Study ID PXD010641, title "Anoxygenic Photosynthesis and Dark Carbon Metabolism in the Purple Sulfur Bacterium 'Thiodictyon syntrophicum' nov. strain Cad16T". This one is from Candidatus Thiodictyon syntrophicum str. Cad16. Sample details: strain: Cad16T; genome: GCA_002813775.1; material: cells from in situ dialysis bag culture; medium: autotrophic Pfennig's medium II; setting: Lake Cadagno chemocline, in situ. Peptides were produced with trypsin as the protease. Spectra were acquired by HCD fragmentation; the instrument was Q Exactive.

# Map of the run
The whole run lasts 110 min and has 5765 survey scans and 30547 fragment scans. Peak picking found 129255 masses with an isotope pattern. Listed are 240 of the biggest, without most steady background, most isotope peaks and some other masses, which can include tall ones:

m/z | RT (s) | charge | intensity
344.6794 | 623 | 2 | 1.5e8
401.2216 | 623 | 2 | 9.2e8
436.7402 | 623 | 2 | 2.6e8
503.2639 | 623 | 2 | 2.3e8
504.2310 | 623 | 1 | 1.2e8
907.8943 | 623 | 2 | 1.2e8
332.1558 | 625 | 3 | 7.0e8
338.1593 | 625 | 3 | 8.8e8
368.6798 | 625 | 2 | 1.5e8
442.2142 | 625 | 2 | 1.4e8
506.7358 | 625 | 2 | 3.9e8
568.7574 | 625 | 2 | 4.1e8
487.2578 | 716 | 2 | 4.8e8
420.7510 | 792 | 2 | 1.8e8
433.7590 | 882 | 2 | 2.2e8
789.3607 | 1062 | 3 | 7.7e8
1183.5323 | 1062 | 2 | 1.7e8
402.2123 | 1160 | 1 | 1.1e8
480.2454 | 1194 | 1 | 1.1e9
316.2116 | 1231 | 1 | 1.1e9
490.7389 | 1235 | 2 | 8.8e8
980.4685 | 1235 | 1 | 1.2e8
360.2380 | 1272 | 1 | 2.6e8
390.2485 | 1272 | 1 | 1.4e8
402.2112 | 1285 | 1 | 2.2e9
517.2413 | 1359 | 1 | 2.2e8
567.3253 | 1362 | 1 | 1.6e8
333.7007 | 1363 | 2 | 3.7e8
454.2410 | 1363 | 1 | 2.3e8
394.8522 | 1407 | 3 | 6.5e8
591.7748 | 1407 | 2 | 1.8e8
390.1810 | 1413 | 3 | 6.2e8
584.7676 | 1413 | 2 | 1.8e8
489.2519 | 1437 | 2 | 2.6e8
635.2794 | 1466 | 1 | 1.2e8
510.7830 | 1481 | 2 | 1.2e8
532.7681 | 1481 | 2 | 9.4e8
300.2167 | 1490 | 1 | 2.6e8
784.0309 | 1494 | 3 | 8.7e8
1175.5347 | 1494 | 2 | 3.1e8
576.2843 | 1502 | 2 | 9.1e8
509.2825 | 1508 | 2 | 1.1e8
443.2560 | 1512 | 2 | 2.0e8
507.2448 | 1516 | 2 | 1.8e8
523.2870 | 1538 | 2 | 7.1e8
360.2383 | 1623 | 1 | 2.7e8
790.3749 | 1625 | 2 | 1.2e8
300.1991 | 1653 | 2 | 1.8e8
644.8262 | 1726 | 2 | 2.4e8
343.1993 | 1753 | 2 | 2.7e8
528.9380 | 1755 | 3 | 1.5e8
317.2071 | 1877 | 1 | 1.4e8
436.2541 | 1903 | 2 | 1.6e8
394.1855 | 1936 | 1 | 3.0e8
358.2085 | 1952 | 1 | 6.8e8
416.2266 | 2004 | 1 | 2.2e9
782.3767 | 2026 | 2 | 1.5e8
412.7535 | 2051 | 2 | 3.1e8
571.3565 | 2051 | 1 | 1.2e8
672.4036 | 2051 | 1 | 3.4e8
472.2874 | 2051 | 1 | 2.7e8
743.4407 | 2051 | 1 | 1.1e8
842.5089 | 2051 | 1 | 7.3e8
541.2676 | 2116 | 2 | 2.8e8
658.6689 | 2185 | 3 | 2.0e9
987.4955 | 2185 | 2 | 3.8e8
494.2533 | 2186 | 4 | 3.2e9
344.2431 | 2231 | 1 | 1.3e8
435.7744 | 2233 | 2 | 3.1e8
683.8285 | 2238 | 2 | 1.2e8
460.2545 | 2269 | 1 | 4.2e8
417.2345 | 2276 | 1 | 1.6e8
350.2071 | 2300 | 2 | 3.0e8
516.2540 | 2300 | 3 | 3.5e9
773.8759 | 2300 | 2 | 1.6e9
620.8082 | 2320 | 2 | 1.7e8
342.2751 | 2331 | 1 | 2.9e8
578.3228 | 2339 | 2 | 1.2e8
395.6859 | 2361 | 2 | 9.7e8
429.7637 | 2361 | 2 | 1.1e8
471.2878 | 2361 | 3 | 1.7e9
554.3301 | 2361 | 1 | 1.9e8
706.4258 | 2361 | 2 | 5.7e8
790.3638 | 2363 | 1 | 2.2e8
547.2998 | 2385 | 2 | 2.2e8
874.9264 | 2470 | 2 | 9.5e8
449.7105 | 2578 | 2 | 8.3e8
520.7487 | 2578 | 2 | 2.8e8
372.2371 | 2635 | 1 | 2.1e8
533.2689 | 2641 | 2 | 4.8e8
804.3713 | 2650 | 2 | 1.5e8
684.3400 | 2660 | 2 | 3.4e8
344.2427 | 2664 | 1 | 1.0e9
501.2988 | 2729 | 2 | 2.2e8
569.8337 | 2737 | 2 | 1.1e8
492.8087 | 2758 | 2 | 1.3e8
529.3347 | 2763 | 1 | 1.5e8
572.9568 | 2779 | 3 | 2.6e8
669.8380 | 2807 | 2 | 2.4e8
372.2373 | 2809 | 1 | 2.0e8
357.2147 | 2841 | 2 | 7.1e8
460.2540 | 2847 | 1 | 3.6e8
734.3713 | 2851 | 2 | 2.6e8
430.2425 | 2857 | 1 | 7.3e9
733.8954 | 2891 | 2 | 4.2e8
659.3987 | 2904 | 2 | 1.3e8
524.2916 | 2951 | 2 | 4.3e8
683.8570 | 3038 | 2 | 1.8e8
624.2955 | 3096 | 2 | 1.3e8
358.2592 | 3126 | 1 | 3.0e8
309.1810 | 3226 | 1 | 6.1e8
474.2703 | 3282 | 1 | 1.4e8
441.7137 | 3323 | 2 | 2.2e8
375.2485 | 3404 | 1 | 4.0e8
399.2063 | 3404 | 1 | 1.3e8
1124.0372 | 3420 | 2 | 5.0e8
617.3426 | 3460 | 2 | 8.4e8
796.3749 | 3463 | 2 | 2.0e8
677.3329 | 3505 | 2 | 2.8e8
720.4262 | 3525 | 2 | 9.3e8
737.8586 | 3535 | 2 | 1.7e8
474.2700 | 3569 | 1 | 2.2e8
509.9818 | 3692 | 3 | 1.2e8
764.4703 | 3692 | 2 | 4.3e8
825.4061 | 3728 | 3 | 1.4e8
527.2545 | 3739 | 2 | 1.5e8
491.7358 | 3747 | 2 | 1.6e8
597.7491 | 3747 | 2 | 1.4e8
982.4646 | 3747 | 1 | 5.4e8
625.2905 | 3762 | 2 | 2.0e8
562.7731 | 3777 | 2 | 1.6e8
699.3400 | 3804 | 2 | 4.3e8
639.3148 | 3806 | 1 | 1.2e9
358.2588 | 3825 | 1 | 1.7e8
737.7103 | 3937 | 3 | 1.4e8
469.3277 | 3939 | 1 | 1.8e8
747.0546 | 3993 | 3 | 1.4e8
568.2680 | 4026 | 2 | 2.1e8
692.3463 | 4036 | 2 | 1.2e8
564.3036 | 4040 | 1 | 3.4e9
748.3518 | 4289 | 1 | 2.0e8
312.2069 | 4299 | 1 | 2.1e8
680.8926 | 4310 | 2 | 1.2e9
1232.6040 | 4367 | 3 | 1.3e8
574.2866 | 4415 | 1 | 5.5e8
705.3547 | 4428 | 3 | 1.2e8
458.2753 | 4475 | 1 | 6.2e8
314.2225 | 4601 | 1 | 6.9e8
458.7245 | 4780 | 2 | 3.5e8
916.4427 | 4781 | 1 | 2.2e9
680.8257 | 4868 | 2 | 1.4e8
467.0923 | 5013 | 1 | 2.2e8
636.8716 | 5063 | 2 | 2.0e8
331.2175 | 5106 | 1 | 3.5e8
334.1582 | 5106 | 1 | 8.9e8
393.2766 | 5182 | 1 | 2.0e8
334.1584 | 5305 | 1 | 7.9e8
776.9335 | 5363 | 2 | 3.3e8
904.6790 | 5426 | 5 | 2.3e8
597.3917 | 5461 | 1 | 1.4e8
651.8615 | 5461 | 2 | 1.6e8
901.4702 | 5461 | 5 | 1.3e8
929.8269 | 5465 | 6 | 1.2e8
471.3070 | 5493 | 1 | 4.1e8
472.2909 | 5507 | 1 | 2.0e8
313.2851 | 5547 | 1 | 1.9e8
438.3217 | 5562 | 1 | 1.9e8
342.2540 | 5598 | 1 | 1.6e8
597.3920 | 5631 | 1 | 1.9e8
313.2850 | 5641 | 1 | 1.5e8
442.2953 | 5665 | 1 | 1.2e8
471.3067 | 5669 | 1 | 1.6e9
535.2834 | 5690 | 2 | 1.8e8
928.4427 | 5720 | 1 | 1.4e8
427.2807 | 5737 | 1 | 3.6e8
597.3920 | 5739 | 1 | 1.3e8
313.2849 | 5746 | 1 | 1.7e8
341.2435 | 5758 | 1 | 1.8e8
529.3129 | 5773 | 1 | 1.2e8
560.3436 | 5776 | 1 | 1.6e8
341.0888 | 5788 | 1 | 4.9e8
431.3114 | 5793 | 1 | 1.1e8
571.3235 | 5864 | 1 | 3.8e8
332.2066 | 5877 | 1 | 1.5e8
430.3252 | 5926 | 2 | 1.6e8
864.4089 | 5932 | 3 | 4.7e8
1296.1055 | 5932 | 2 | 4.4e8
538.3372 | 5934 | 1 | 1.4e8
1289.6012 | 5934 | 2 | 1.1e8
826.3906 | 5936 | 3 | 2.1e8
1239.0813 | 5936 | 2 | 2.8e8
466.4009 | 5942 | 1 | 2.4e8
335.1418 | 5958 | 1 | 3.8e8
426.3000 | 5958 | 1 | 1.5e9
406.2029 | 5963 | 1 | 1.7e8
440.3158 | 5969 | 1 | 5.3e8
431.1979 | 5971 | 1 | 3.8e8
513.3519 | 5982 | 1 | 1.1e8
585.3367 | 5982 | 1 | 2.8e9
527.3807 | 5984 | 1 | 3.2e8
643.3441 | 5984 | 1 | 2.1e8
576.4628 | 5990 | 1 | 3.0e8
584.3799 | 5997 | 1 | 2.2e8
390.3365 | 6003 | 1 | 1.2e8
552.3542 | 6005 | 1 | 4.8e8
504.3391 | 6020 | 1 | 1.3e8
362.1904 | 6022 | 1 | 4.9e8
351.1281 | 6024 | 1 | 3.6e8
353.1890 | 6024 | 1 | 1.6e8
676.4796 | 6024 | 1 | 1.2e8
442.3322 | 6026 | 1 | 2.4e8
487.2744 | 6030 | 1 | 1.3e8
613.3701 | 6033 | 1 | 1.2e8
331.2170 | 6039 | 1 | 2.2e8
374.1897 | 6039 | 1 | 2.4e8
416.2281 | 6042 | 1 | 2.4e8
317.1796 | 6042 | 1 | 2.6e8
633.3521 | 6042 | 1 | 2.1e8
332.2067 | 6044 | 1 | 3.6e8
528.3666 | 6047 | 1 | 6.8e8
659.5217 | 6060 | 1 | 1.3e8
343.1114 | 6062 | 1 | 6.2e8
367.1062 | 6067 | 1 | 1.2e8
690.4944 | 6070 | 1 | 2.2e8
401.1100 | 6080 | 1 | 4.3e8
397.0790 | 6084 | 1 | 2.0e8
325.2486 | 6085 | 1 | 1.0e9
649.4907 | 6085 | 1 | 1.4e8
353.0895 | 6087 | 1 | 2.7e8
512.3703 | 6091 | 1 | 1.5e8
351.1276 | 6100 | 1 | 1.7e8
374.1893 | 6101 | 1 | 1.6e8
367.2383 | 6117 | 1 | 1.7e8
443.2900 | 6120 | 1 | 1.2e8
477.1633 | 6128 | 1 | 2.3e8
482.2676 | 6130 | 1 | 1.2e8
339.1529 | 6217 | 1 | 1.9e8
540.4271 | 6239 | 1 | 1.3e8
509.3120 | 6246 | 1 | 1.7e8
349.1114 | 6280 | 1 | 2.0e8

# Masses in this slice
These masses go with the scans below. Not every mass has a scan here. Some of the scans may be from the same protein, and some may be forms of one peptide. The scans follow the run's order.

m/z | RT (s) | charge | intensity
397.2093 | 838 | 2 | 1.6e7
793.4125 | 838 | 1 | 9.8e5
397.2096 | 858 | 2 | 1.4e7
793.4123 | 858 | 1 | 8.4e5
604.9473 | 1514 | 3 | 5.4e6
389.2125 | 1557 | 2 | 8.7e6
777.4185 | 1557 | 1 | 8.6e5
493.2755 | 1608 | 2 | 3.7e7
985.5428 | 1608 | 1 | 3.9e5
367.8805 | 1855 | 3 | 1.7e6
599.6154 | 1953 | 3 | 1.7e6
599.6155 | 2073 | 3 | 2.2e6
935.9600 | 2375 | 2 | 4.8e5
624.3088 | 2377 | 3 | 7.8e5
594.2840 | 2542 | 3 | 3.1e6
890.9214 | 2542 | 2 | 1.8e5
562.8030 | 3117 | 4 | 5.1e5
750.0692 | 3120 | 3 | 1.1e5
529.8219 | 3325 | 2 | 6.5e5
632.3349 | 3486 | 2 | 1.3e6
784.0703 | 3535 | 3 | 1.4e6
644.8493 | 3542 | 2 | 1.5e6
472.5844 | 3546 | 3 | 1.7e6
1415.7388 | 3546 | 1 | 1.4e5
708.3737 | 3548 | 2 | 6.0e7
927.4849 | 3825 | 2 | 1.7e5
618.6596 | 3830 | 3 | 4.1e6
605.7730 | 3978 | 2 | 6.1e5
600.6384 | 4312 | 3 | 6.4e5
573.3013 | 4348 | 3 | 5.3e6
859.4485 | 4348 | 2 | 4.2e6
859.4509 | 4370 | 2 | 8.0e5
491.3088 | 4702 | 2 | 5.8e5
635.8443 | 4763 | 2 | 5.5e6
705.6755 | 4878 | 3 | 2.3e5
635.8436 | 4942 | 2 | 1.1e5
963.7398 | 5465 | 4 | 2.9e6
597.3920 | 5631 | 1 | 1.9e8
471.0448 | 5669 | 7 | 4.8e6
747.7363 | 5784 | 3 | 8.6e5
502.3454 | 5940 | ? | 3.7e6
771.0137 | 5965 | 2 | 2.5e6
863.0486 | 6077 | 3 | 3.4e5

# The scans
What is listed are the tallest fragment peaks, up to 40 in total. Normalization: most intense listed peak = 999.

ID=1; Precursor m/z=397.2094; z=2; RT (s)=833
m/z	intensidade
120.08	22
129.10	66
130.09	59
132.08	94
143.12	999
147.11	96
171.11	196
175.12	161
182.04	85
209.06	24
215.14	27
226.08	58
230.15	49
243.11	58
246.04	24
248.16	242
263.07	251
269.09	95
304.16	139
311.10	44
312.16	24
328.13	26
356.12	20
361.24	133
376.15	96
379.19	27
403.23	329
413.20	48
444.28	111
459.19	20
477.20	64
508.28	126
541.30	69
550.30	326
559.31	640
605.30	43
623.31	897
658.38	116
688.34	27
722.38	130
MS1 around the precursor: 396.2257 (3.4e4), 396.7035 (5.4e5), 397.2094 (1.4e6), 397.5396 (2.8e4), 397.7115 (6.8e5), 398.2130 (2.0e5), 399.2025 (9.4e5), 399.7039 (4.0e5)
Marked peaks:
* 143.12 = a2
* 623.31 = y5
* 559.31 = y5-CH4SO
* 263.07 = internal DM[Oxidation]
* 248.16 = y2
* 171.11 = b2
* 361.24 = y3
* 722.38 = y6
* 508.28 = y4
* 658.38 = y6-CH4SO
* 444.28 = y4-CH4SO
* 376.15 = internal DM[Oxidation]L
* 147.11 = y1
* 129.10 = y1-H2O
* 477.20 = internal DM[Oxidation]LT
* 130.09 = y1-NH3
* 230.15 = y2-H2O
* 605.30 = y5-H2O
* 215.14 = internal LT
* 312.16 = y5 2+
Top candidate: AVDM[Oxidation]LTK, almost certain, 99%
Source protein: K(+)-insensitive pyrophosphate-energized proton pump (hppA, A0A2K8U2T9, Candidatus Thiodictyon)

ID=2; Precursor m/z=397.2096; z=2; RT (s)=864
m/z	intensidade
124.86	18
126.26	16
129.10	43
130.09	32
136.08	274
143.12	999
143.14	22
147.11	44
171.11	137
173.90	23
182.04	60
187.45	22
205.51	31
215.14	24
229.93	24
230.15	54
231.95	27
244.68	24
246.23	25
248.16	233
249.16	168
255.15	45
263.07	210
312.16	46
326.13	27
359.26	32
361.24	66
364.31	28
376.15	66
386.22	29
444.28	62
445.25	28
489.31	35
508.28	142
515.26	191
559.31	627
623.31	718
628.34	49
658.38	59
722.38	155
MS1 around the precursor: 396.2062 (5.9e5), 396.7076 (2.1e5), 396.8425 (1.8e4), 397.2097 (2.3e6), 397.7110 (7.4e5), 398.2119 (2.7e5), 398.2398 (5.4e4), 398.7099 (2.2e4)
Same precursor as scan 1. Shared peaks include that scan's b2, y1, y2, y3, y4, y5, y5 2+ and y6.
Marked peaks:
* 143.12 = a2
* 623.31 = y5
* 559.31 = y5-CH4SO
* 248.16 = y2
* 263.07 = internal DM[Oxidation]
* 722.38 = y6
* 508.28 = y4
* 171.11 = b2
* 361.24 = y3
* 376.15 = internal DM[Oxidation]L
* 444.28 = y4-CH4SO
* 658.38 = y6-CH4SO
* 230.15 = y2-H2O
* 312.16 = y5 2+
* 147.11 = y1
* 129.10 = y1-H2O
* 130.09 = y1-NH3
* 215.14 = internal LT
Top candidate: AVDM[Oxidation]LTK, almost certain, 99%
Source protein: K(+)-insensitive pyrophosphate-energized proton pump (hppA, A0A2K8U2T9, Candidatus Thiodictyon)

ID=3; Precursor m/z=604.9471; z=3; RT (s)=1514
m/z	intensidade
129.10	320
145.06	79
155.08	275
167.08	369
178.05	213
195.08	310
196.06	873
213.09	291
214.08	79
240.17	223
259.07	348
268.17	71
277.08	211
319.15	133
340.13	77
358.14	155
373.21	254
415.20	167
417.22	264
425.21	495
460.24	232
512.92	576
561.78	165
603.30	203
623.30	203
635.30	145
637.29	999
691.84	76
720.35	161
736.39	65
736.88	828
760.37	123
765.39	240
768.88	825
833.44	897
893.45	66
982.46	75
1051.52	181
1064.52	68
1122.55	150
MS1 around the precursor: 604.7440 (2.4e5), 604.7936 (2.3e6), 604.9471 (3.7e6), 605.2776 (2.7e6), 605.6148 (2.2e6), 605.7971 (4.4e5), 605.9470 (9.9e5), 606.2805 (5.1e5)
Marked peaks:
* 637.29 = y5
* 736.88 = y14-CH4SO 2+
* 768.88 = y14 2+
* 512.92 = y14 3+
* 425.21 = y3
* 259.07 = b2-H2O
* 213.09 = b2-CH4SO
* 765.39 = y6
* 277.08 = b2
* 603.30 = y11-CH4SO 2+
* 1051.52 = y9
* 415.20 = internal M[Oxidation]PGI
* 561.78 = y10 2+
* 720.35 = y13 2+
* 1122.55 = y10
* 635.30 = y11 2+
* 319.15 = y5 2+
* 691.84 = y12 2+
* 268.17 = internal PGI
* 893.45 = y7
Top candidate: EM[Oxidation]PGIM[Oxidation]AGTQKPDYSR, almost certain, 99%
Source protein: K(+)-insensitive pyrophosphate-energized proton pump (hppA, A0A2K8U2T9, Candidatus Thiodictyon)

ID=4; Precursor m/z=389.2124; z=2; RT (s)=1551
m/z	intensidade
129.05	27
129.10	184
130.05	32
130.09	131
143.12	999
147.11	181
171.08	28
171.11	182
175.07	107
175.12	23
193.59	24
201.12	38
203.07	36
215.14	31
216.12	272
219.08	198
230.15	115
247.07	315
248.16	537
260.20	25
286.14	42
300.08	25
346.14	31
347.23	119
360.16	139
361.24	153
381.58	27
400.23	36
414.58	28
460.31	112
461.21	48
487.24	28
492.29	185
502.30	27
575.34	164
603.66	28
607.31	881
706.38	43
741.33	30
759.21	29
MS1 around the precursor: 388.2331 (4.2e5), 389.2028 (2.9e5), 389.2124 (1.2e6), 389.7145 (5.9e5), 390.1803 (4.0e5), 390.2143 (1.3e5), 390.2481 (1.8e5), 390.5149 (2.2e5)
Relative to scan 1, this peptide measures about 15.99 Da lighter. Shared peaks include that scan's b2, y1, y2 and y3. Shifted by that mass: scan 1's y4 to 492.29, y5 to 607.31, y6 to 706.38.
Marked peaks:
* 143.12 = a2
* 607.31 = y5
* 248.16 = y2
* 247.07 = internal DM
* 219.08 = internal DM-CO
* 492.29 = y4
* 129.10 = y1-H2O
* 171.11 = b2
* 147.11 = y1
* 361.24 = y3
* 360.16 = internal DML
* 130.09 = y1-NH3
* 230.15 = y2-H2O
* 461.21 = internal DMLT
* 706.38 = y6
* 286.14 = b3
* 215.14 = internal LT
* 346.14 = internal VDM
Top candidate: AVDMLTK, almost certain, 99%
Source protein: K(+)-insensitive pyrophosphate-energized proton pump (hppA, A0A2K8U2T9, Candidatus Thiodictyon)

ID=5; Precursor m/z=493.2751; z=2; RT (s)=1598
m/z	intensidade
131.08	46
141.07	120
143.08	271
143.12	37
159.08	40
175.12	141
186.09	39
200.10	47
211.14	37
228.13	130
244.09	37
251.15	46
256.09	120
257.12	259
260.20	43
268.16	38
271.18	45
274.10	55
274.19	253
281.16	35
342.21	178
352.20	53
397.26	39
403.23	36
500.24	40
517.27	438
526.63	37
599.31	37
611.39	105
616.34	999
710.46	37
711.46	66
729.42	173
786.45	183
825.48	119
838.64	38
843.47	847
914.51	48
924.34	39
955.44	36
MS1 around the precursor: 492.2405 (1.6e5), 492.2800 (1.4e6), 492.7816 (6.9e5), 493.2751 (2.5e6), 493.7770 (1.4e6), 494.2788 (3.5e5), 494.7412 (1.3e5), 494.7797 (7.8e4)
Marked peaks:
* 616.34 = y5
* 843.47 = y8
* 517.27 = y4
* 143.08 = b2
* 257.12 = b4
* 274.19 = y2
* 786.45 = y7
* 729.42 = y6
* 175.12 = y1
* 228.13 = internal GGI
* 352.20 = b5-H2O
* 914.51 = y9
* 200.10 = b3
* 500.24 = y4-NH3
* 186.09 = internal AGG
* 599.31 = y5-NH3
* 244.09 = internal NE
* 403.23 = y3
Top candidate: AAGGIVNEVR, almost certain, 99%
Source protein: K(+)-insensitive pyrophosphate-energized proton pump (hppA, A0A2K8U2T9, Candidatus Thiodictyon)

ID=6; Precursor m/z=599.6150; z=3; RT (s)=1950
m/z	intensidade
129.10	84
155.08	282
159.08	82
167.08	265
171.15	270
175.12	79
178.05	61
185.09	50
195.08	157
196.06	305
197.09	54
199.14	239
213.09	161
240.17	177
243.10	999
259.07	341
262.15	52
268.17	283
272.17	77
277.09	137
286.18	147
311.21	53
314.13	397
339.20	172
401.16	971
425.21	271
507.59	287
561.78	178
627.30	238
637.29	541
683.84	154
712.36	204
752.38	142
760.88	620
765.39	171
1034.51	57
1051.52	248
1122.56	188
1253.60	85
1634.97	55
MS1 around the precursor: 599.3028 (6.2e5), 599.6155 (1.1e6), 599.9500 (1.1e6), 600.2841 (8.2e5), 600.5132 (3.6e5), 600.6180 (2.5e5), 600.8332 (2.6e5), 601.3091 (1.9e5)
Compared with scan 3, the neutral mass is about 16.00 Da lighter. The peaks in common include scan 3's b2, y3, y5, y6, y9, y10 and y10 2+. Shifted by that mass, divided by the ion's charge: that scan's y11 2+ to 627.30, y12 2+ to 683.84, y13 2+ to 712.36, y14 2+ to 760.88, y14 3+ to 507.59.
Marked peaks:
* 760.88 = y14 2+
* 637.29 = y5
* 259.07 = b2-H2O
* 507.59 = y14 3+
* 268.17 = internal PGI
* 425.21 = y3
* 1051.52 = y9
* 627.30 = y11 2+
* 712.36 = y13 2+
* 1122.56 = y10
* 561.78 = y10 2+
* 765.39 = y6
* 213.09 = b2-CH4SO
* 683.84 = y12 2+
* 277.09 = b2
* 1253.60 = y11
* 175.12 = y1
* 262.15 = y2
Top candidate: EM[Oxidation]PGIMAGTQKPDYSR, almost certain, 99%
Source protein: K(+)-insensitive pyrophosphate-energized proton pump (hppA, A0A2K8U2T9, Candidatus Thiodictyon)

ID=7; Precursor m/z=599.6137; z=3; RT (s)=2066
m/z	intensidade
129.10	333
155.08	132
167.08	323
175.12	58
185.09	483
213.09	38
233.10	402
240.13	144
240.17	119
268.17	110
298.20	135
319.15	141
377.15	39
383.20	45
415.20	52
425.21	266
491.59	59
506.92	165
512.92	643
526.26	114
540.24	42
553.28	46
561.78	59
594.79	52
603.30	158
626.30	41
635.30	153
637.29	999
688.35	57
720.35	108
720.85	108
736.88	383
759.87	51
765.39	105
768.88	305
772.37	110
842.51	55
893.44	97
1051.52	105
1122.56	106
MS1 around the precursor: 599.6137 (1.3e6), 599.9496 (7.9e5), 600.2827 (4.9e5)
Same precursor as scan 6, but 2 min later. A modification may sit on another residue here, which would move the fragments between the two sites. Recurring here: that scan's y1, y3, y5, y6, y9, y10 and y10 2+.
Marked peaks:
* 637.29 = y5
* 512.92 = y14 3+
* 185.09 = internal PD-CO
* 233.10 = a2
* 736.88 = y14-CH4SO 2+
* 768.88 = y14 2+
* 425.21 = y3
* 603.30 = y11-CH4SO 2+
* 635.30 = y11 2+
* 319.15 = y5 2+
* 155.08 = internal PG
* 526.26 = y9 2+
* 268.17 = internal PGI
* 720.85 = y13 2+ iso1
* 720.35 = y13 2+
* 1122.56 = y10
* 1051.52 = y9
* 765.39 = y6
* 893.44 = y7
* 561.78 = y10 2+
* 175.12 = y1
* 688.35 = y13-CH4SO 2+
* 415.20 = internal PGIM[Oxidation]
* 759.87 = y14-H2O 2+
* 383.20 = y6 2+
* 540.24 = y4
* 626.30 = y11-H2O 2+
* 377.15 = internal M[Oxidation]AGT
* 213.09 = internal PD
Top candidate: EMPGIM[Oxidation]AGTQKPDYSR, almost certain, 99%
Source protein: K(+)-insensitive pyrophosphate-energized proton pump (hppA, A0A2K8U2T9, Candidatus Thiodictyon)

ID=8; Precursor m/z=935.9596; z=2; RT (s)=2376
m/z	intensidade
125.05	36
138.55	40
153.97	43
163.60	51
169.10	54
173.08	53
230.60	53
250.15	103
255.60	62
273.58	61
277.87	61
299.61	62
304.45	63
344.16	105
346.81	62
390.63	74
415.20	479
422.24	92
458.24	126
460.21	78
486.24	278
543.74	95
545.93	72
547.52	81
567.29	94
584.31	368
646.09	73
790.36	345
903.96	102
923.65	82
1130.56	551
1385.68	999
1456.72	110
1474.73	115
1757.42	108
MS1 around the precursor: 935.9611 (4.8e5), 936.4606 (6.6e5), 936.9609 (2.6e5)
Marked peaks:
* 1385.68 = y13
* 1130.56 = y10
* 415.20 = b4
* 584.31 = y5
* 486.24 = b5
* 458.24 = a5
* 1456.72 = y14
* 344.16 = internal PVM[Oxidation]
* 250.15 = b3-H2O
* 903.96 = precursor-CH4SO 2+
* 567.29 = y5-NH3
* 422.24 = b5-CH4SO
* 169.10 = b2
Top candidate: APVM[Oxidation]APGTPYGTQPPQSR, highly likely, 90%
Source protein: ABC transporter substrate-binding protein (THSYN_17360, A0A2K8UAH5, Candidatus Thiodictyon)

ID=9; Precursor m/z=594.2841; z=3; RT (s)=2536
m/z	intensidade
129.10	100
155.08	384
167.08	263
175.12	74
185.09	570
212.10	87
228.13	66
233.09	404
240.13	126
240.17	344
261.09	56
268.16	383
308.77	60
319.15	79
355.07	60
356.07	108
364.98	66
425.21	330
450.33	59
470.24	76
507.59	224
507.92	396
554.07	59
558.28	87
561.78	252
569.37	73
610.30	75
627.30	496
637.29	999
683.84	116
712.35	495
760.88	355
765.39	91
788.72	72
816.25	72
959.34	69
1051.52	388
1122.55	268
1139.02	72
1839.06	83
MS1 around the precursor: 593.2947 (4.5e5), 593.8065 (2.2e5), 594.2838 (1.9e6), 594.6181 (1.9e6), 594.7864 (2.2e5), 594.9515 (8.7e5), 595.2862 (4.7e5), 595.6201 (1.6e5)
Compared with scan 7, the neutral mass is about 15.99 Da lighter. The peaks in common include that scan's y1, y3, y5, y5 2+, y6, y9, y10 and y10 2+. Shifted by that mass, divided by the ion's charge: scan 7's y11 2+ to 627.30, y13 2+ to 712.35, y14 2+ to 760.88, y14 3+ to 507.59.
Marked peaks:
* 637.29 = y5
* 627.30 = y11 2+
* 712.35 = y13 2+
* 233.09 = a2
* 507.92 = y14 3+ iso1
* 1051.52 = y9
* 155.08 = internal PG
* 268.16 = internal PGI
* 760.88 = y14 2+
* 425.21 = y3
* 1122.55 = y10
* 561.78 = y10 2+
* 507.59 = y14 3+
* 683.84 = y12 2+
* 765.39 = y6
* 319.15 = y5 2+
* 470.24 = internal PGIMA
* 175.12 = y1
* 261.09 = b2
Top candidate: EMPGIMAGTQKPDYSR, almost certain, 99%
Source protein: K(+)-insensitive pyrophosphate-energized proton pump (hppA, A0A2K8U2T9, Candidatus Thiodictyon)

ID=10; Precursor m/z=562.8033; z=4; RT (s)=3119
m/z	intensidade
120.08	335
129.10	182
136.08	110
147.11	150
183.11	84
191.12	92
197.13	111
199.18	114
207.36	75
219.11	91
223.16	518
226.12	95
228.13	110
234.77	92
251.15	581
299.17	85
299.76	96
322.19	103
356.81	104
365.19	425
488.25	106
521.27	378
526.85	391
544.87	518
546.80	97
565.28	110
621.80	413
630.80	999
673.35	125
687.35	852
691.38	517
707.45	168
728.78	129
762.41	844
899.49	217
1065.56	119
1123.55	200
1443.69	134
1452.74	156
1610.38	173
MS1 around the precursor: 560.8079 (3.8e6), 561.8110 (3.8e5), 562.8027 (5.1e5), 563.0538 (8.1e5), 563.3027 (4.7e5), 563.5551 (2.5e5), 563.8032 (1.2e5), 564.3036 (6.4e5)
Marked peaks:
* 630.80 = b13 2+
* 687.35 = b14 2+
* 762.41 = y8
* 251.15 = b2
* 223.16 = a2
* 691.38 = y7
* 365.19 = y3
* 621.80 = b13-H2O 2+
* 521.27 = y5
* 129.10 = y1-H2O
* 147.11 = y1
* 228.13 = internal NI
* 322.19 = b3
* 299.17 = internal AGLG
Top candidate: HIAAASQTGHATNIIAGLGVSMK, highly likely, 90%
Source protein: K(+)-insensitive pyrophosphate-energized proton pump (hppA, A0A2K8U2T9, Candidatus Thiodictyon)

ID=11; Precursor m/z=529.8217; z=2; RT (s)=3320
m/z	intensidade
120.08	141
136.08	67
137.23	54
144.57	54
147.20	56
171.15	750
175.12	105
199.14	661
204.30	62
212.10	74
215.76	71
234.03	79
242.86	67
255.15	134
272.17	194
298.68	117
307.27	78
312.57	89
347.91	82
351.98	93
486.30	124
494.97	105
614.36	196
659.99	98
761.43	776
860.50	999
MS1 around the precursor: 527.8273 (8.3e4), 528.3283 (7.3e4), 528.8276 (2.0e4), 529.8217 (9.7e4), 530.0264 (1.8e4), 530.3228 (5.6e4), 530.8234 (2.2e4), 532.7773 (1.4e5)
Marked peaks:
* 860.50 = y7
* 761.43 = y6
* 171.15 = a2
* 199.14 = b2
* 614.36 = y5
* 272.17 = y2
* 120.08 = immonium F
* 255.15 = y2-NH3
* 486.30 = y4
* 298.68 = y5-H2O 2+
* 175.12 = y1
Top candidate: VVVFQTLPR, almost certain, 99%
Source protein: Acyl-CoA synthetase (THSYN_06245, A0A2K8U4T2, Candidatus Thiodictyon)

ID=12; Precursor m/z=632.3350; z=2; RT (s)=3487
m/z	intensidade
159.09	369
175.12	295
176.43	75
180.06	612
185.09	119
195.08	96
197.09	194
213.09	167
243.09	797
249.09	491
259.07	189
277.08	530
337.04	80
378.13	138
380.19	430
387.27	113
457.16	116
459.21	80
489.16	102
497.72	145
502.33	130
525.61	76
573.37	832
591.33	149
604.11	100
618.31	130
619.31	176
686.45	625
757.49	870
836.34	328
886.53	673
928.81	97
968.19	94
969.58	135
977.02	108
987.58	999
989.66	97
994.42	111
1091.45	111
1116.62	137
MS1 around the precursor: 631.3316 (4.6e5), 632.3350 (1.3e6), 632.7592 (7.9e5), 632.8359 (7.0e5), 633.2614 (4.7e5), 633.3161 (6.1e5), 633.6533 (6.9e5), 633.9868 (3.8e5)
Marked peaks:
* 987.58 = y9
* 757.49 = y7
* 573.37 = y5
* 886.53 = y8
* 686.45 = y6
* 277.08 = b2
* 249.09 = a2
* 175.12 = y1
* 259.07 = b2-H2O
* 213.09 = b2-CH4SO
* 378.13 = b3
* 1116.62 = y10
* 969.58 = y9-H2O
* 502.33 = y4
* 489.16 = b4-H2O
Top candidate: M[Oxidation]ETEAIATLIR, almost certain, 99%
Source protein: BolA family protein (THSYN_08985, A0A2K8U667, Candidatus Thiodictyon)

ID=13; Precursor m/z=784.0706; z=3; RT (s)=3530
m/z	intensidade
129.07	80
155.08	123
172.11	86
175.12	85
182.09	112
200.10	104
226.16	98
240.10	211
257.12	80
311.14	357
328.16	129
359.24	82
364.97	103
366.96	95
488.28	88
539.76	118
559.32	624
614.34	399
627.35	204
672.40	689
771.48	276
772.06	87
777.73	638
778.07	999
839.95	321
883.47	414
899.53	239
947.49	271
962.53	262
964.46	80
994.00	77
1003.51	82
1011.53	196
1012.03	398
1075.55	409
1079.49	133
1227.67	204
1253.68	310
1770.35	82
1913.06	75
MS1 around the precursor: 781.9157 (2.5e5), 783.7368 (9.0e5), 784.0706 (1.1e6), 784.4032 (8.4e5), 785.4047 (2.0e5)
Marked peaks:
* 778.07 = precursor-NH3 3+
* 672.40 = y6
* 777.73 = precursor-H2O 3+
* 559.32 = y5
* 883.47 = y17 2+
* 1075.55 = y20 2+
* 1012.03 = y19 2+ iso1
* 311.14 = b3-NH3
* 839.95 = y16 2+
* 1253.68 = y12
* 771.48 = y7
* 947.49 = y18 2+
* 899.53 = y8
* 627.35 = y12 2+
* 1011.53 = y19 2+
* 1079.49 = b10-NH3
* 328.16 = b3
* 155.08 = internal GP
* 539.76 = b10-H2O 2+
* 182.09 = b2-H2O
* 200.10 = b2
* 488.28 = y4
* 172.11 = a2
* 175.12 = y1
* 359.24 = y3
* 964.46 = b9-NH3
* 257.12 = internal QQ
* 129.07 = internal GA
Top candidate: QAQQQSGPRDPGAEQVIAEALR picked at isotope +1, almost certain, 99%
Source protein: ABC transporter substrate-binding protein (THSYN_17360, A0A2K8UAH5, Candidatus Thiodictyon)

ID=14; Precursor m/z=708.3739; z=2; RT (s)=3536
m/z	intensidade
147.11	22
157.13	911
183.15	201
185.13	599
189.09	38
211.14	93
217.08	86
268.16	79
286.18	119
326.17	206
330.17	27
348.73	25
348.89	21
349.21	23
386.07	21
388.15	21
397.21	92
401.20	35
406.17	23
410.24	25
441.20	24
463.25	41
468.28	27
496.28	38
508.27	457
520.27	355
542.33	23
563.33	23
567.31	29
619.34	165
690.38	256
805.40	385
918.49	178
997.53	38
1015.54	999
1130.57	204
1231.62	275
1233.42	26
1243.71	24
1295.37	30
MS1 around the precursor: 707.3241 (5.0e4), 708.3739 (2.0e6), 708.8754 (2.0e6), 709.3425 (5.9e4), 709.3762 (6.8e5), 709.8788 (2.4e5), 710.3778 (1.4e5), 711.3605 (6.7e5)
Marked peaks:
* 1015.54 = y10
* 157.13 = a2
* 185.13 = b2
* 508.27 = y10 2+
* 805.40 = y8
* 520.27 = y5
* 1231.62 = y12
* 690.38 = y7
* 326.17 = internal DPL
* 1130.57 = y11
* 183.15 = internal PL-CO
* 918.49 = y9
* 619.34 = y6
* 286.18 = b3
* 211.14 = internal PL
* 397.21 = internal PLDA
* 217.08 = internal TD
* 268.16 = b3-H2O
* 463.25 = y4
* 496.28 = internal PLDAV
* 189.09 = internal TD-CO
* 997.53 = y10-H2O
* 401.20 = b4
* 330.17 = internal ITD
* 441.20 = internal DPLD
* 349.21 = y3
* 147.11 = y1
Top candidate: AITDPLDAVGNTTK, almost certain, 99%
Source protein: K(+)-insensitive pyrophosphate-energized proton pump (hppA, A0A2K8U2T9, Candidatus Thiodictyon)

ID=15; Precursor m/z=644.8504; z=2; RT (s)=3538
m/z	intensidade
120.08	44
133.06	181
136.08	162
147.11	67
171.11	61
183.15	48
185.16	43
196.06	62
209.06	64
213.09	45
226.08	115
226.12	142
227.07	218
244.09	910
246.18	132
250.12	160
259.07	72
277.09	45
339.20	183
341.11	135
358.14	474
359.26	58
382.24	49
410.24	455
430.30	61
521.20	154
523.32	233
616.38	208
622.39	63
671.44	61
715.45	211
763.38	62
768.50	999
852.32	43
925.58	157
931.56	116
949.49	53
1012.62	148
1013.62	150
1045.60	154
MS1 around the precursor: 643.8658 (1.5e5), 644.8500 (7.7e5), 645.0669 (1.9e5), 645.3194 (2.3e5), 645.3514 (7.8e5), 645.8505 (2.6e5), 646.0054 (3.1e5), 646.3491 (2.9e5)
Marked peaks:
* 715.45 = y7
* 616.38 = y6
* 925.58 = y9
* 1013.62 = y10 iso1
* 1012.62 = y10
* 259.07 = b2-H2O
* 213.09 = b2-CH4SO
* 277.09 = b2
Top candidate: EM[Oxidation]SPIVSVALAR, highly likely, 85%
Source protein: Acyl-CoA synthetase (THSYN_06245, A0A2K8U4T2, Candidatus Thiodictyon)

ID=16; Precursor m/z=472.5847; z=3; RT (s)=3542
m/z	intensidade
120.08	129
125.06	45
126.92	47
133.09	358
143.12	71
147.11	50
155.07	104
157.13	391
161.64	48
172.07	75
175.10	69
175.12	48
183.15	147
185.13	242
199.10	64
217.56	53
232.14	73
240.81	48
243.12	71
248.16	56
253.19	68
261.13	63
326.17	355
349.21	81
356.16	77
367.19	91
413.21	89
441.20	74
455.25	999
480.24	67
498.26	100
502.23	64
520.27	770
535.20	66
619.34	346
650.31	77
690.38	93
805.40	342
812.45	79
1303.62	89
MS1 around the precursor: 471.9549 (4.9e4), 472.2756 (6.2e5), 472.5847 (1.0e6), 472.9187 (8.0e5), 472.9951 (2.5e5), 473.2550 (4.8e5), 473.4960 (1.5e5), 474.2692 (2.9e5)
Same neutral mass as scan 14, at another charge and at about the same time. The peaks in common include that scan's b2, y1, y3, y5, y6, y7 and y8.
Marked peaks:
* 520.27 = y5
* 157.13 = a2
* 326.17 = internal DPL
* 619.34 = y6
* 805.40 = y8
* 185.13 = b2
* 498.26 = b5
* 690.38 = y7
* 349.21 = y3
* 172.07 = internal GN
* 480.24 = b5-H2O
* 248.16 = y2
* 147.11 = y1
Top candidate: AITDPLDAVGNTTK, almost certain, 99%
Source protein: K(+)-insensitive pyrophosphate-energized proton pump (hppA, A0A2K8U2T9, Candidatus Thiodictyon)

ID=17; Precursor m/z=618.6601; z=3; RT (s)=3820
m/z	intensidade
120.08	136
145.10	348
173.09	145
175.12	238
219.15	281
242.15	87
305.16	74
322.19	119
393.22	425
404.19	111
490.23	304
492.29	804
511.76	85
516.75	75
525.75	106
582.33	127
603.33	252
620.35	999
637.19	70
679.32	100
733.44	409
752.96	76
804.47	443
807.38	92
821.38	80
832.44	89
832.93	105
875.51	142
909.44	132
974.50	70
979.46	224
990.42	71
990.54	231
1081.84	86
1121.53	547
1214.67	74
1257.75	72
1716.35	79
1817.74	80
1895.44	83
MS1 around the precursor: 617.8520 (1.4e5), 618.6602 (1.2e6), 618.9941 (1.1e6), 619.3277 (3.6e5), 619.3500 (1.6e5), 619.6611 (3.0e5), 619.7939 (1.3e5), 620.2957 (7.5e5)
Marked peaks:
* 620.35 = y5
* 492.29 = y4
* 1121.53 = b12
* 804.47 = y7
* 393.22 = y3
* 733.44 = y6
* 145.10 = a2
* 490.23 = b10 2+
* 603.33 = y5-NH3
* 175.12 = y1
* 990.54 = y9
* 979.46 = b10
* 173.09 = b2
* 875.51 = y8
* 120.08 = immonium F
* 322.19 = y2
* 525.75 = b11 2+
* 832.93 = y16-NH3 2+
* 832.44 = y16-H2O 2+
* 242.15 = internal LQ
* 516.75 = b11-H2O 2+
* 305.16 = y2-NH3
Top candidate: TAQAAHNGLDAALQVAFR, almost certain, 99%
Source protein: K(+)-insensitive pyrophosphate-energized proton pump (hppA, A0A2K8U2T9, Candidatus Thiodictyon)

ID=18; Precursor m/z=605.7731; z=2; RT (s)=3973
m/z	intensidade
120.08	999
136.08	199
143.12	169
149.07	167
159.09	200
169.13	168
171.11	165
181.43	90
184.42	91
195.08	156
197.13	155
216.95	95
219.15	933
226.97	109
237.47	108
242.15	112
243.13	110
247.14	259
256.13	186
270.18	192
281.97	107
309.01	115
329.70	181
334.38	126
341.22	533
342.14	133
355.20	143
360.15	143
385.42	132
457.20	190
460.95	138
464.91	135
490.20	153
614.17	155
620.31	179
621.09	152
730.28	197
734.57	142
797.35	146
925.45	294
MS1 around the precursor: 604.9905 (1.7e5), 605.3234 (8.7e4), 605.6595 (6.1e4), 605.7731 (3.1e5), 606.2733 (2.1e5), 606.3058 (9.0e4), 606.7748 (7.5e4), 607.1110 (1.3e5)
Marked peaks: none made
Top candidate: not identified

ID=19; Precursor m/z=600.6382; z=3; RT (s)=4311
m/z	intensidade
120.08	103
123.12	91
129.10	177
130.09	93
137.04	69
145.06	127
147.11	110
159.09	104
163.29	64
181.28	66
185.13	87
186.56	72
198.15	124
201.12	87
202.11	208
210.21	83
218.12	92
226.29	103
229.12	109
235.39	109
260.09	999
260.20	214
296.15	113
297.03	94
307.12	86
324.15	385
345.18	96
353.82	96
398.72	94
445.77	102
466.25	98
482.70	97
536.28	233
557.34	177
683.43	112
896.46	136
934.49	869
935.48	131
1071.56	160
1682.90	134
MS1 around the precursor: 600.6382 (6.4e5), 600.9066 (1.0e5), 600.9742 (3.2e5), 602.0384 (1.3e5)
Marked peaks:
* 260.09 = b3
* 934.49 = y8
* 324.15 = internal WH
* 536.28 = y9 2+
* 260.20 = y2
* 129.10 = y1-H2O
* 145.06 = b2
* 296.15 = internal WH-CO
* 147.11 = y1
* 229.12 = internal DL
* 159.09 = immonium W
* 130.09 = y1-NH3
* 185.13 = internal LA
* 201.12 = internal DL-CO
Top candidate: SGDLAVWHPDGYLEIK, highly likely, 90%
Source protein: Acyl-CoA synthetase (THSYN_06245, A0A2K8U4T2, Candidatus Thiodictyon)

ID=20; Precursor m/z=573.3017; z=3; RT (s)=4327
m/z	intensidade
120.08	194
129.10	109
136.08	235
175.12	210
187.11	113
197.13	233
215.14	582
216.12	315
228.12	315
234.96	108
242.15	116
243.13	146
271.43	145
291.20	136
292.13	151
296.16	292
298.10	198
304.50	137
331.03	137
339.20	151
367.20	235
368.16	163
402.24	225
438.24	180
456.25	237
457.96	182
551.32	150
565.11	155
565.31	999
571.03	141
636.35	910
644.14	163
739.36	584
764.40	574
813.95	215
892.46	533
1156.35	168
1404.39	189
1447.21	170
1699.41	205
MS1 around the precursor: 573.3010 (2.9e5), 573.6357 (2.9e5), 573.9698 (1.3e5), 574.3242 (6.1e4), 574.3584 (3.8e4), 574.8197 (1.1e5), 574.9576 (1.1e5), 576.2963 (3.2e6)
Marked peaks:
* 565.31 = y4
* 636.35 = y5
* 215.14 = a2
* 764.40 = y6
* 892.46 = y8
* 296.16 = b3-H2O
* 456.25 = b5
* 136.08 = immonium Y
* 367.20 = b4-H2O
* 402.24 = y3
* 175.12 = y1
* 438.24 = b5-H2O
* 551.32 = b6-H2O
* 243.13 = b2
* 242.15 = internal IQ
Top candidate: EIAAAIQEGAQAYLNR, almost certain, 99%
Source protein: K(+)-insensitive pyrophosphate-energized proton pump (hppA, A0A2K8U2T9, Candidatus Thiodictyon)

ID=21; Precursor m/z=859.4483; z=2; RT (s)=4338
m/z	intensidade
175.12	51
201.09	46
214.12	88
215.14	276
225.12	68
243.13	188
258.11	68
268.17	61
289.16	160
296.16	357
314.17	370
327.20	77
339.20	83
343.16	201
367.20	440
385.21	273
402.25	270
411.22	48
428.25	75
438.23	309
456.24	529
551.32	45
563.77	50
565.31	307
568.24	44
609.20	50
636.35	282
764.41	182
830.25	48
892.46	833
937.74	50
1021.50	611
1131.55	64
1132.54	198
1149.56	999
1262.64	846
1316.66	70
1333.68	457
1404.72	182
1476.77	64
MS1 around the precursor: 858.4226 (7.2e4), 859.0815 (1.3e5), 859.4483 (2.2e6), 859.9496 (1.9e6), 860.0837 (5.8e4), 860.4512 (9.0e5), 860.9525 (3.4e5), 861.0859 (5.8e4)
The same neutral mass as scan 20, in a different charge state and at about the same time. Recurring here: scan 20's b2, b5, y1, y3, y4, y5, y6 and y8.
Marked peaks:
* 1149.56 = y10
* 1262.64 = y11
* 892.46 = y8
* 1021.50 = y9
* 456.24 = b5
* 1333.68 = y12
* 367.20 = b4-H2O
* 314.17 = b3
* 296.16 = b3-H2O
* 438.23 = b5-H2O
* 565.31 = y4
* 636.35 = y5
* 215.14 = a2
* 385.21 = b4
* 402.25 = y3
* 1132.54 = y10-NH3
* 243.13 = b2
* 764.41 = y6
* 1404.72 = y13
* 289.16 = y2
* 214.12 = internal AAA
* 327.20 = internal IAAA
* 428.25 = a5
* 258.11 = internal QE
* 225.12 = b2-H2O
* 1131.55 = y10-H2O
* 175.12 = y1
* 551.32 = b6-H2O
Top candidate: EIAAAIQEGAQAYLNR, almost certain, 99%
Source protein: K(+)-insensitive pyrophosphate-energized proton pump (hppA, A0A2K8U2T9, Candidatus Thiodictyon)

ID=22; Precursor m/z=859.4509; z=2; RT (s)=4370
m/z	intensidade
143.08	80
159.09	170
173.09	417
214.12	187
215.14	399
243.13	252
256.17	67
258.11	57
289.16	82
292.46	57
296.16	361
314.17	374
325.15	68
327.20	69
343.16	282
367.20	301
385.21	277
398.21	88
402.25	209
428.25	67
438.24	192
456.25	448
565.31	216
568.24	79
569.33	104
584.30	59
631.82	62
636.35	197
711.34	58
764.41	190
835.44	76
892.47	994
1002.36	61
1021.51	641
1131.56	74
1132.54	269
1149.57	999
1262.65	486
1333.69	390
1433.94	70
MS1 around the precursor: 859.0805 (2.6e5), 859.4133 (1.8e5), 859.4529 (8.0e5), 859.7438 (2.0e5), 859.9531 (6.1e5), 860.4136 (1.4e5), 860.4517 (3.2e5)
The same neutral mass as scan 20, in a different charge state. The peaks in common include scan 20's b2, b5, y3, y4, y5, y6 and y8.
Marked peaks:
* 1149.57 = y10
* 892.47 = y8
* 1021.51 = y9
* 1262.65 = y11
* 456.25 = b5
* 215.14 = a2
* 1333.69 = y12
* 314.17 = b3
* 296.16 = b3-H2O
* 367.20 = b4-H2O
* 385.21 = b4
* 1132.54 = y10-NH3
* 243.13 = b2
* 565.31 = y4
* 402.25 = y3
* 636.35 = y5
* 438.24 = b5-H2O
* 764.41 = y6
* 214.12 = internal AAA
* 569.33 = b6
* 289.16 = y2
* 143.08 = internal AA
* 835.44 = y7
* 1131.56 = y10-H2O
* 327.20 = internal IAAA
* 428.25 = a5
* 256.17 = internal IAA
* 631.82 = y11 2+
* 258.11 = internal QE
Top candidate: EIAAAIQEGAQAYLNR, almost certain, 99%
Source protein: K(+)-insensitive pyrophosphate-energized proton pump (hppA, A0A2K8U2T9, Candidatus Thiodictyon)

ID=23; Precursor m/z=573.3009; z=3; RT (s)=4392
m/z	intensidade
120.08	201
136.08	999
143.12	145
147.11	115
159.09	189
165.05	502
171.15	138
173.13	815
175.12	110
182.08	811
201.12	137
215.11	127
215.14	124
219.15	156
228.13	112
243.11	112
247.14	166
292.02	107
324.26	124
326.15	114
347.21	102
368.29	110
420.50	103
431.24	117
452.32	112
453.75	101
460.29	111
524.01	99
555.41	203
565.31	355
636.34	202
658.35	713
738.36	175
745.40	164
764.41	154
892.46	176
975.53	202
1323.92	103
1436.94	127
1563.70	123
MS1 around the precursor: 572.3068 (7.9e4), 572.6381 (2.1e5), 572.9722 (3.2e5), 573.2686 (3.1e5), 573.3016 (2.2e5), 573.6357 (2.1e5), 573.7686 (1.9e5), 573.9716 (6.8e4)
The same neutral mass as scan 21, in a different charge state. The peaks in common include scan 21's y1, y4, y5, y6 and y8.
Marked peaks:
* 136.08 = immonium Y
* 658.35 = y12-H2O 2+
* 565.31 = y4
* 636.34 = y5
* 892.46 = y8
* 764.41 = y6
* 215.14 = a2
* 175.12 = y1
Top candidate: EIAAAIQEGAQAYLNR, highly likely, 90%
Source protein: K(+)-insensitive pyrophosphate-energized proton pump (hppA, A0A2K8U2T9, Candidatus Thiodictyon)

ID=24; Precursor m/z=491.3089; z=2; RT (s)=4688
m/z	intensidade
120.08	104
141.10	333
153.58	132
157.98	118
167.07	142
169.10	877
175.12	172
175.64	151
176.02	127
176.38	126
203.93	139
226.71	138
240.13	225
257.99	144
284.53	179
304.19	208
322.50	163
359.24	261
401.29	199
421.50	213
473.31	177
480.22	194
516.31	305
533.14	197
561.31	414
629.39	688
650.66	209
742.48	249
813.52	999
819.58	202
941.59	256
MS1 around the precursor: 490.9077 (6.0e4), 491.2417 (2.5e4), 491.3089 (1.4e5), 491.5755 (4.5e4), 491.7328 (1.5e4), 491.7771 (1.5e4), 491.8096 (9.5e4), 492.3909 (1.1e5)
Marked peaks:
* 813.52 = y7
* 169.10 = b2
* 629.39 = y5
* 141.10 = a2
* 516.31 = y4
* 742.48 = y6
* 240.13 = b3
* 401.29 = y3
* 175.12 = y1
Top candidate: APAILDLIR, almost certain, 99%
Source protein: Acyl-CoA synthetase (THSYN_06245, A0A2K8U4T2, Candidatus Thiodictyon)

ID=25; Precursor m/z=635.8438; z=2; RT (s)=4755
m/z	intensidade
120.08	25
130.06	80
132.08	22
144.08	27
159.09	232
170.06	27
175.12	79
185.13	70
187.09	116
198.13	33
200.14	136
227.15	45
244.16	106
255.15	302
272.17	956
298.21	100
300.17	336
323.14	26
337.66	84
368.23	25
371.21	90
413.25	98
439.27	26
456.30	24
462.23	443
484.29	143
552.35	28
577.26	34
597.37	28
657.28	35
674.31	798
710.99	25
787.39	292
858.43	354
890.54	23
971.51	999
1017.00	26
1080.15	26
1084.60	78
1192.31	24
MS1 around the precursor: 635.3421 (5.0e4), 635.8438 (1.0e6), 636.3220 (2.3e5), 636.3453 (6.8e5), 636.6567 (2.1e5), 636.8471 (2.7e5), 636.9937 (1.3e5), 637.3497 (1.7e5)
Marked peaks:
* 971.51 = y9
* 272.17 = a2
* 674.31 = y6
* 462.23 = y4
* 858.43 = y8
* 300.17 = b2
* 787.39 = y7
* 159.09 = immonium W
* 484.29 = b4
* 298.21 = internal ILA
* 413.25 = b3
* 337.66 = y6 2+
* 175.12 = y1
* 1084.60 = y10
* 185.13 = internal LA
* 657.28 = y6-NH3
* 577.26 = y5
* 597.37 = b5
* 456.30 = a4
Top candidate: WILALPDGTER, almost certain, 99%
Source protein: K(+)-insensitive pyrophosphate-energized proton pump (hppA, A0A2K8U2T9, Candidatus Thiodictyon)

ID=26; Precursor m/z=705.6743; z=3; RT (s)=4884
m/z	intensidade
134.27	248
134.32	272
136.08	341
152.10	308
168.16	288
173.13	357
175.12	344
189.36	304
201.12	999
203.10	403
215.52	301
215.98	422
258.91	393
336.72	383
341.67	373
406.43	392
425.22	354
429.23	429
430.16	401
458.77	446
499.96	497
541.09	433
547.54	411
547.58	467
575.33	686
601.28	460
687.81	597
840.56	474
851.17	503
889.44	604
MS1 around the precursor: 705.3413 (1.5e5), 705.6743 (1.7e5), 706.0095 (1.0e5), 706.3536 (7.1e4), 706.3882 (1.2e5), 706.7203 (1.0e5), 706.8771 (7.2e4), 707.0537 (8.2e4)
Marked peaks: none made
Top candidate: unassigned

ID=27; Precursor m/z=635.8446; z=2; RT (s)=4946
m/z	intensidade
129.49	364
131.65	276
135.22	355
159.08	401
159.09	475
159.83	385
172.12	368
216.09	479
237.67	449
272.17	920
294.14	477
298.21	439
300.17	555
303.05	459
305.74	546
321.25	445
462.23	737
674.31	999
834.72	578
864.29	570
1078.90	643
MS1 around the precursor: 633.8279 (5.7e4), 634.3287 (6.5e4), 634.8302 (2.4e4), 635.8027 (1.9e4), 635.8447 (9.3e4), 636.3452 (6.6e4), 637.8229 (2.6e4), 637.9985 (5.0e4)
Same precursor as scan 25, but 3 min later. Recurring here: that scan's b2, y4 and y6.
Marked peaks:
* 674.31 = y6
* 272.17 = a2
* 462.23 = y4
* 300.17 = b2
* 159.09 = immonium W
* 298.21 = internal ILA
Top candidate: WILALPDGTER, highly likely, 90%
Source protein: K(+)-insensitive pyrophosphate-energized proton pump (hppA, A0A2K8U2T9, Candidatus Thiodictyon)

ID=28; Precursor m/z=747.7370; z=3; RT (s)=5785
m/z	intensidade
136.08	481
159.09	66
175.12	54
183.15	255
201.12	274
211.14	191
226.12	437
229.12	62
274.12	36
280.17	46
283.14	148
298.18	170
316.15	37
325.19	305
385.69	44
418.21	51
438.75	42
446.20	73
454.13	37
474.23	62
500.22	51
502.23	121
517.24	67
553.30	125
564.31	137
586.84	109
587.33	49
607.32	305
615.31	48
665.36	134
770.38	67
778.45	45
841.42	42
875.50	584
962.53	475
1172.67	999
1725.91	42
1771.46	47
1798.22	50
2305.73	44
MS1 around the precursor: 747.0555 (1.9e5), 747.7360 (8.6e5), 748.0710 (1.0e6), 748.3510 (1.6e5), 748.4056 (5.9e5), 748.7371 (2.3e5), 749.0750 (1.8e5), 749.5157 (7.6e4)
Marked peaks:
* 1172.67 = y10
* 875.50 = y7
* 136.08 = immonium Y
* 962.53 = y8
* 226.12 = internal PQ
* 325.19 = internal PQV
* 607.32 = internal PQVPAN
* 201.12 = a2
* 183.15 = internal LP-CO
* 211.14 = internal LP
* 298.18 = a3
* 283.14 = internal PAN
* 564.31 = y4
* 665.36 = y5
* 553.30 = b5
* 586.84 = y10 2+
* 446.20 = internal PANY
* 517.24 = internal PANYA
* 229.12 = b2
* 175.12 = y1
* 778.45 = y6
Top candidate: DLPQVPANYAPLSPLTFIER, highly likely, 90%
Source protein: Acyl-CoA synthetase (THSYN_06245, A0A2K8U4T2, Candidatus Thiodictyon)

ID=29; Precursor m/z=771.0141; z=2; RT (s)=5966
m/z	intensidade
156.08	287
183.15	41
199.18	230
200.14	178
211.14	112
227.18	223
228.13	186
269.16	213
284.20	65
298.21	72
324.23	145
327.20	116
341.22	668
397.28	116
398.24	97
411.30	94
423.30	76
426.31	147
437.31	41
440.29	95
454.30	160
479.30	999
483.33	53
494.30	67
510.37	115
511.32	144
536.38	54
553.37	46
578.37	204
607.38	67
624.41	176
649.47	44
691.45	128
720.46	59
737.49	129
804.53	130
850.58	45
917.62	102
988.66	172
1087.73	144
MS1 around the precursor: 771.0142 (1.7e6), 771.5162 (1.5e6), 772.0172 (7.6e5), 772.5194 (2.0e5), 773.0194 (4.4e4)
Marked peaks:
* 479.30 = y4
* 341.22 = b3
* 156.08 = y1
* 199.18 = a2
* 227.18 = b2
* 269.16 = y2
* 578.37 = y5
* 228.13 = internal IN
* 200.14 = internal IN-CO
* 624.41 = b6
* 988.66 = y9
* 454.30 = b4
* 426.31 = a4
* 324.23 = internal PLL
* 1087.73 = y10
* 804.53 = y7
* 737.49 = b7
* 691.45 = y6
* 397.28 = internal IVAL
* 327.20 = internal NIV
* 211.14 = internal PL
* 917.62 = y8
* 398.24 = internal NIVA
* 440.29 = internal INIV
* 411.30 = internal ALLI
* 423.30 = internal LIVP
* 298.21 = internal ALL
* 607.38 = b6-NH3
* 284.20 = internal IVA
* 553.37 = b5
* 850.58 = b8
* 183.15 = internal PL-CO
Top candidate: IINIVALLIVPLLH, almost certain, 99%
Source protein: K(+)-insensitive pyrophosphate-energized proton pump (hppA, A0A2K8U2T9, Candidatus Thiodictyon)

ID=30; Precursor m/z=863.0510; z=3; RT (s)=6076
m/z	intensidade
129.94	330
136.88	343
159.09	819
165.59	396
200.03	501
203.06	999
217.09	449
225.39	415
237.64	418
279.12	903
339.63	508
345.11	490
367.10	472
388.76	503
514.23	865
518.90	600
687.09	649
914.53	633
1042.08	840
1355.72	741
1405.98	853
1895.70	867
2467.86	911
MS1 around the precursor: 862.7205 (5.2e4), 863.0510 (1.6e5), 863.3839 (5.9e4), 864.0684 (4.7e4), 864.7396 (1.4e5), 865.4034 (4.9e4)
Marked peaks: none made
Top candidate: unknown

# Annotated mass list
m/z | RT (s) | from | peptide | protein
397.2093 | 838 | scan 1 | AVDM[Oxidation]LTK | hppA
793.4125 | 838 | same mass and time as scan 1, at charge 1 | AVDM[Oxidation]LTK | hppA
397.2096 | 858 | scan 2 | AVDM[Oxidation]LTK | hppA
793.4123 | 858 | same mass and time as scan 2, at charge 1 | AVDM[Oxidation]LTK | hppA
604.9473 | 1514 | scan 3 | EM[Oxidation]PGIM[Oxidation]AGTQKPDYSR | hppA
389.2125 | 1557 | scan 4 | AVDMLTK | hppA
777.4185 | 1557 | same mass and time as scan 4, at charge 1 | AVDMLTK | hppA
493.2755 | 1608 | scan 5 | AAGGIVNEVR | hppA
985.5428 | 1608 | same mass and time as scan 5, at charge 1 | AAGGIVNEVR | hppA
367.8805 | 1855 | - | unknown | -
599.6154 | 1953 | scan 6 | EM[Oxidation]PGIMAGTQKPDYSR | hppA
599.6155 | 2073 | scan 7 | EMPGIM[Oxidation]AGTQKPDYSR | hppA
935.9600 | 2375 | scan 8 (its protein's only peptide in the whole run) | APVM[Oxidation]APGTPYGTQPPQSR | ABC transporter substrate-binding protein (A0A2K8UAH5) (rests on one peptide)
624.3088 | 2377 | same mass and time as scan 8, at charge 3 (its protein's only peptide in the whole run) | APVM[Oxidation]APGTPYGTQPPQSR | ABC transporter substrate-binding protein (A0A2K8UAH5) (rests on one peptide)
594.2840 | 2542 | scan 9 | EMPGIMAGTQKPDYSR | hppA
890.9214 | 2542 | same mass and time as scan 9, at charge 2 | EMPGIMAGTQKPDYSR | hppA
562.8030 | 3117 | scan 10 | HIAAASQTGHATNIIAGLGVSMK | hppA
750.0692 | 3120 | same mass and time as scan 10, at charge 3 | HIAAASQTGHATNIIAGLGVSMK | hppA
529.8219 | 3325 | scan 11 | VVVFQTLPR | Acyl-CoA synthetase (A0A2K8U4T2)
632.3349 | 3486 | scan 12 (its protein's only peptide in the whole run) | M[Oxidation]ETEAIATLIR | BolA family protein (A0A2K8U667) (rests on one peptide)
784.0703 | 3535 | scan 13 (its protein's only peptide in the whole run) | QAQQQSGPRDPGAEQVIAEALR picked at isotope +1 | ABC transporter substrate-binding protein (A0A2K8UAH5) (rests on one peptide)
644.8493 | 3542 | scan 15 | EM[Oxidation]SPIVSVALAR | Acyl-CoA synthetase (A0A2K8U4T2)
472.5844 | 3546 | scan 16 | AITDPLDAVGNTTK | hppA
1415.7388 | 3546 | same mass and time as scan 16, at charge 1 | AITDPLDAVGNTTK | hppA
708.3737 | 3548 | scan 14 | AITDPLDAVGNTTK | hppA
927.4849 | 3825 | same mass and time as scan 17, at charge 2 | TAQAAHNGLDAALQVAFR | hppA
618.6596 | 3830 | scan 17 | TAQAAHNGLDAALQVAFR | hppA
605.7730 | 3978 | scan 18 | unknown | -
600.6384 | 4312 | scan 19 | SGDLAVWHPDGYLEIK | Acyl-CoA synthetase (A0A2K8U4T2)
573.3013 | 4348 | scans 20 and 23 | EIAAAIQEGAQAYLNR | hppA
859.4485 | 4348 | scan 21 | EIAAAIQEGAQAYLNR | hppA
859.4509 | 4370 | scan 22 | EIAAAIQEGAQAYLNR | hppA
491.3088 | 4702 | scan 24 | APAILDLIR | Acyl-CoA synthetase (A0A2K8U4T2)
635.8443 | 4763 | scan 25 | WILALPDGTER | hppA
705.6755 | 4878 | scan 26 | unknown | -
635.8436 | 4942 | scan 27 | WILALPDGTER | hppA
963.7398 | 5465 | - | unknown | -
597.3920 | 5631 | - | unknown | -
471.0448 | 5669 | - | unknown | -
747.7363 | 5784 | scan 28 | DLPQVPANYAPLSPLTFIER | Acyl-CoA synthetase (A0A2K8U4T2)
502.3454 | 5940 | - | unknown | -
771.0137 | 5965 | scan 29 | IINIVALLIVPLLH | hppA
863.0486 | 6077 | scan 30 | unknown | -

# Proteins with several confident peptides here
- Scans 1, 2, 3, 4, 5, 6, 7, 9, 10, 14, 16, 17, 20, 21, 22, 23, 25, 27 and 29: 9 peptides of K(+)-insensitive pyrophosphate-energized proton pump (hppA, A0A2K8U2T9, Candidatus Thiodictyon). These scans cover residues 26-36, 39-54, 107-124, 358-380, 447-460, 524-533, 538-560 and 661-674 of its 674 residues.
- Scans 8 and 13: 2 peptides of ABC transporter substrate-binding protein (THSYN_17360, A0A2K8UAH5, Candidatus Thiodictyon). These scans cover residues 18-39 and 109-126 of its 220 residues.
- Scans 11, 15, 19, 24 and 28: 5 peptides of Acyl-CoA synthetase (THSYN_06245, A0A2K8U4T2, Candidatus Thiodictyon). These scans cover residues 11-30, 128-139, 262-270, 423-438 and 517-525 of its 544 residues.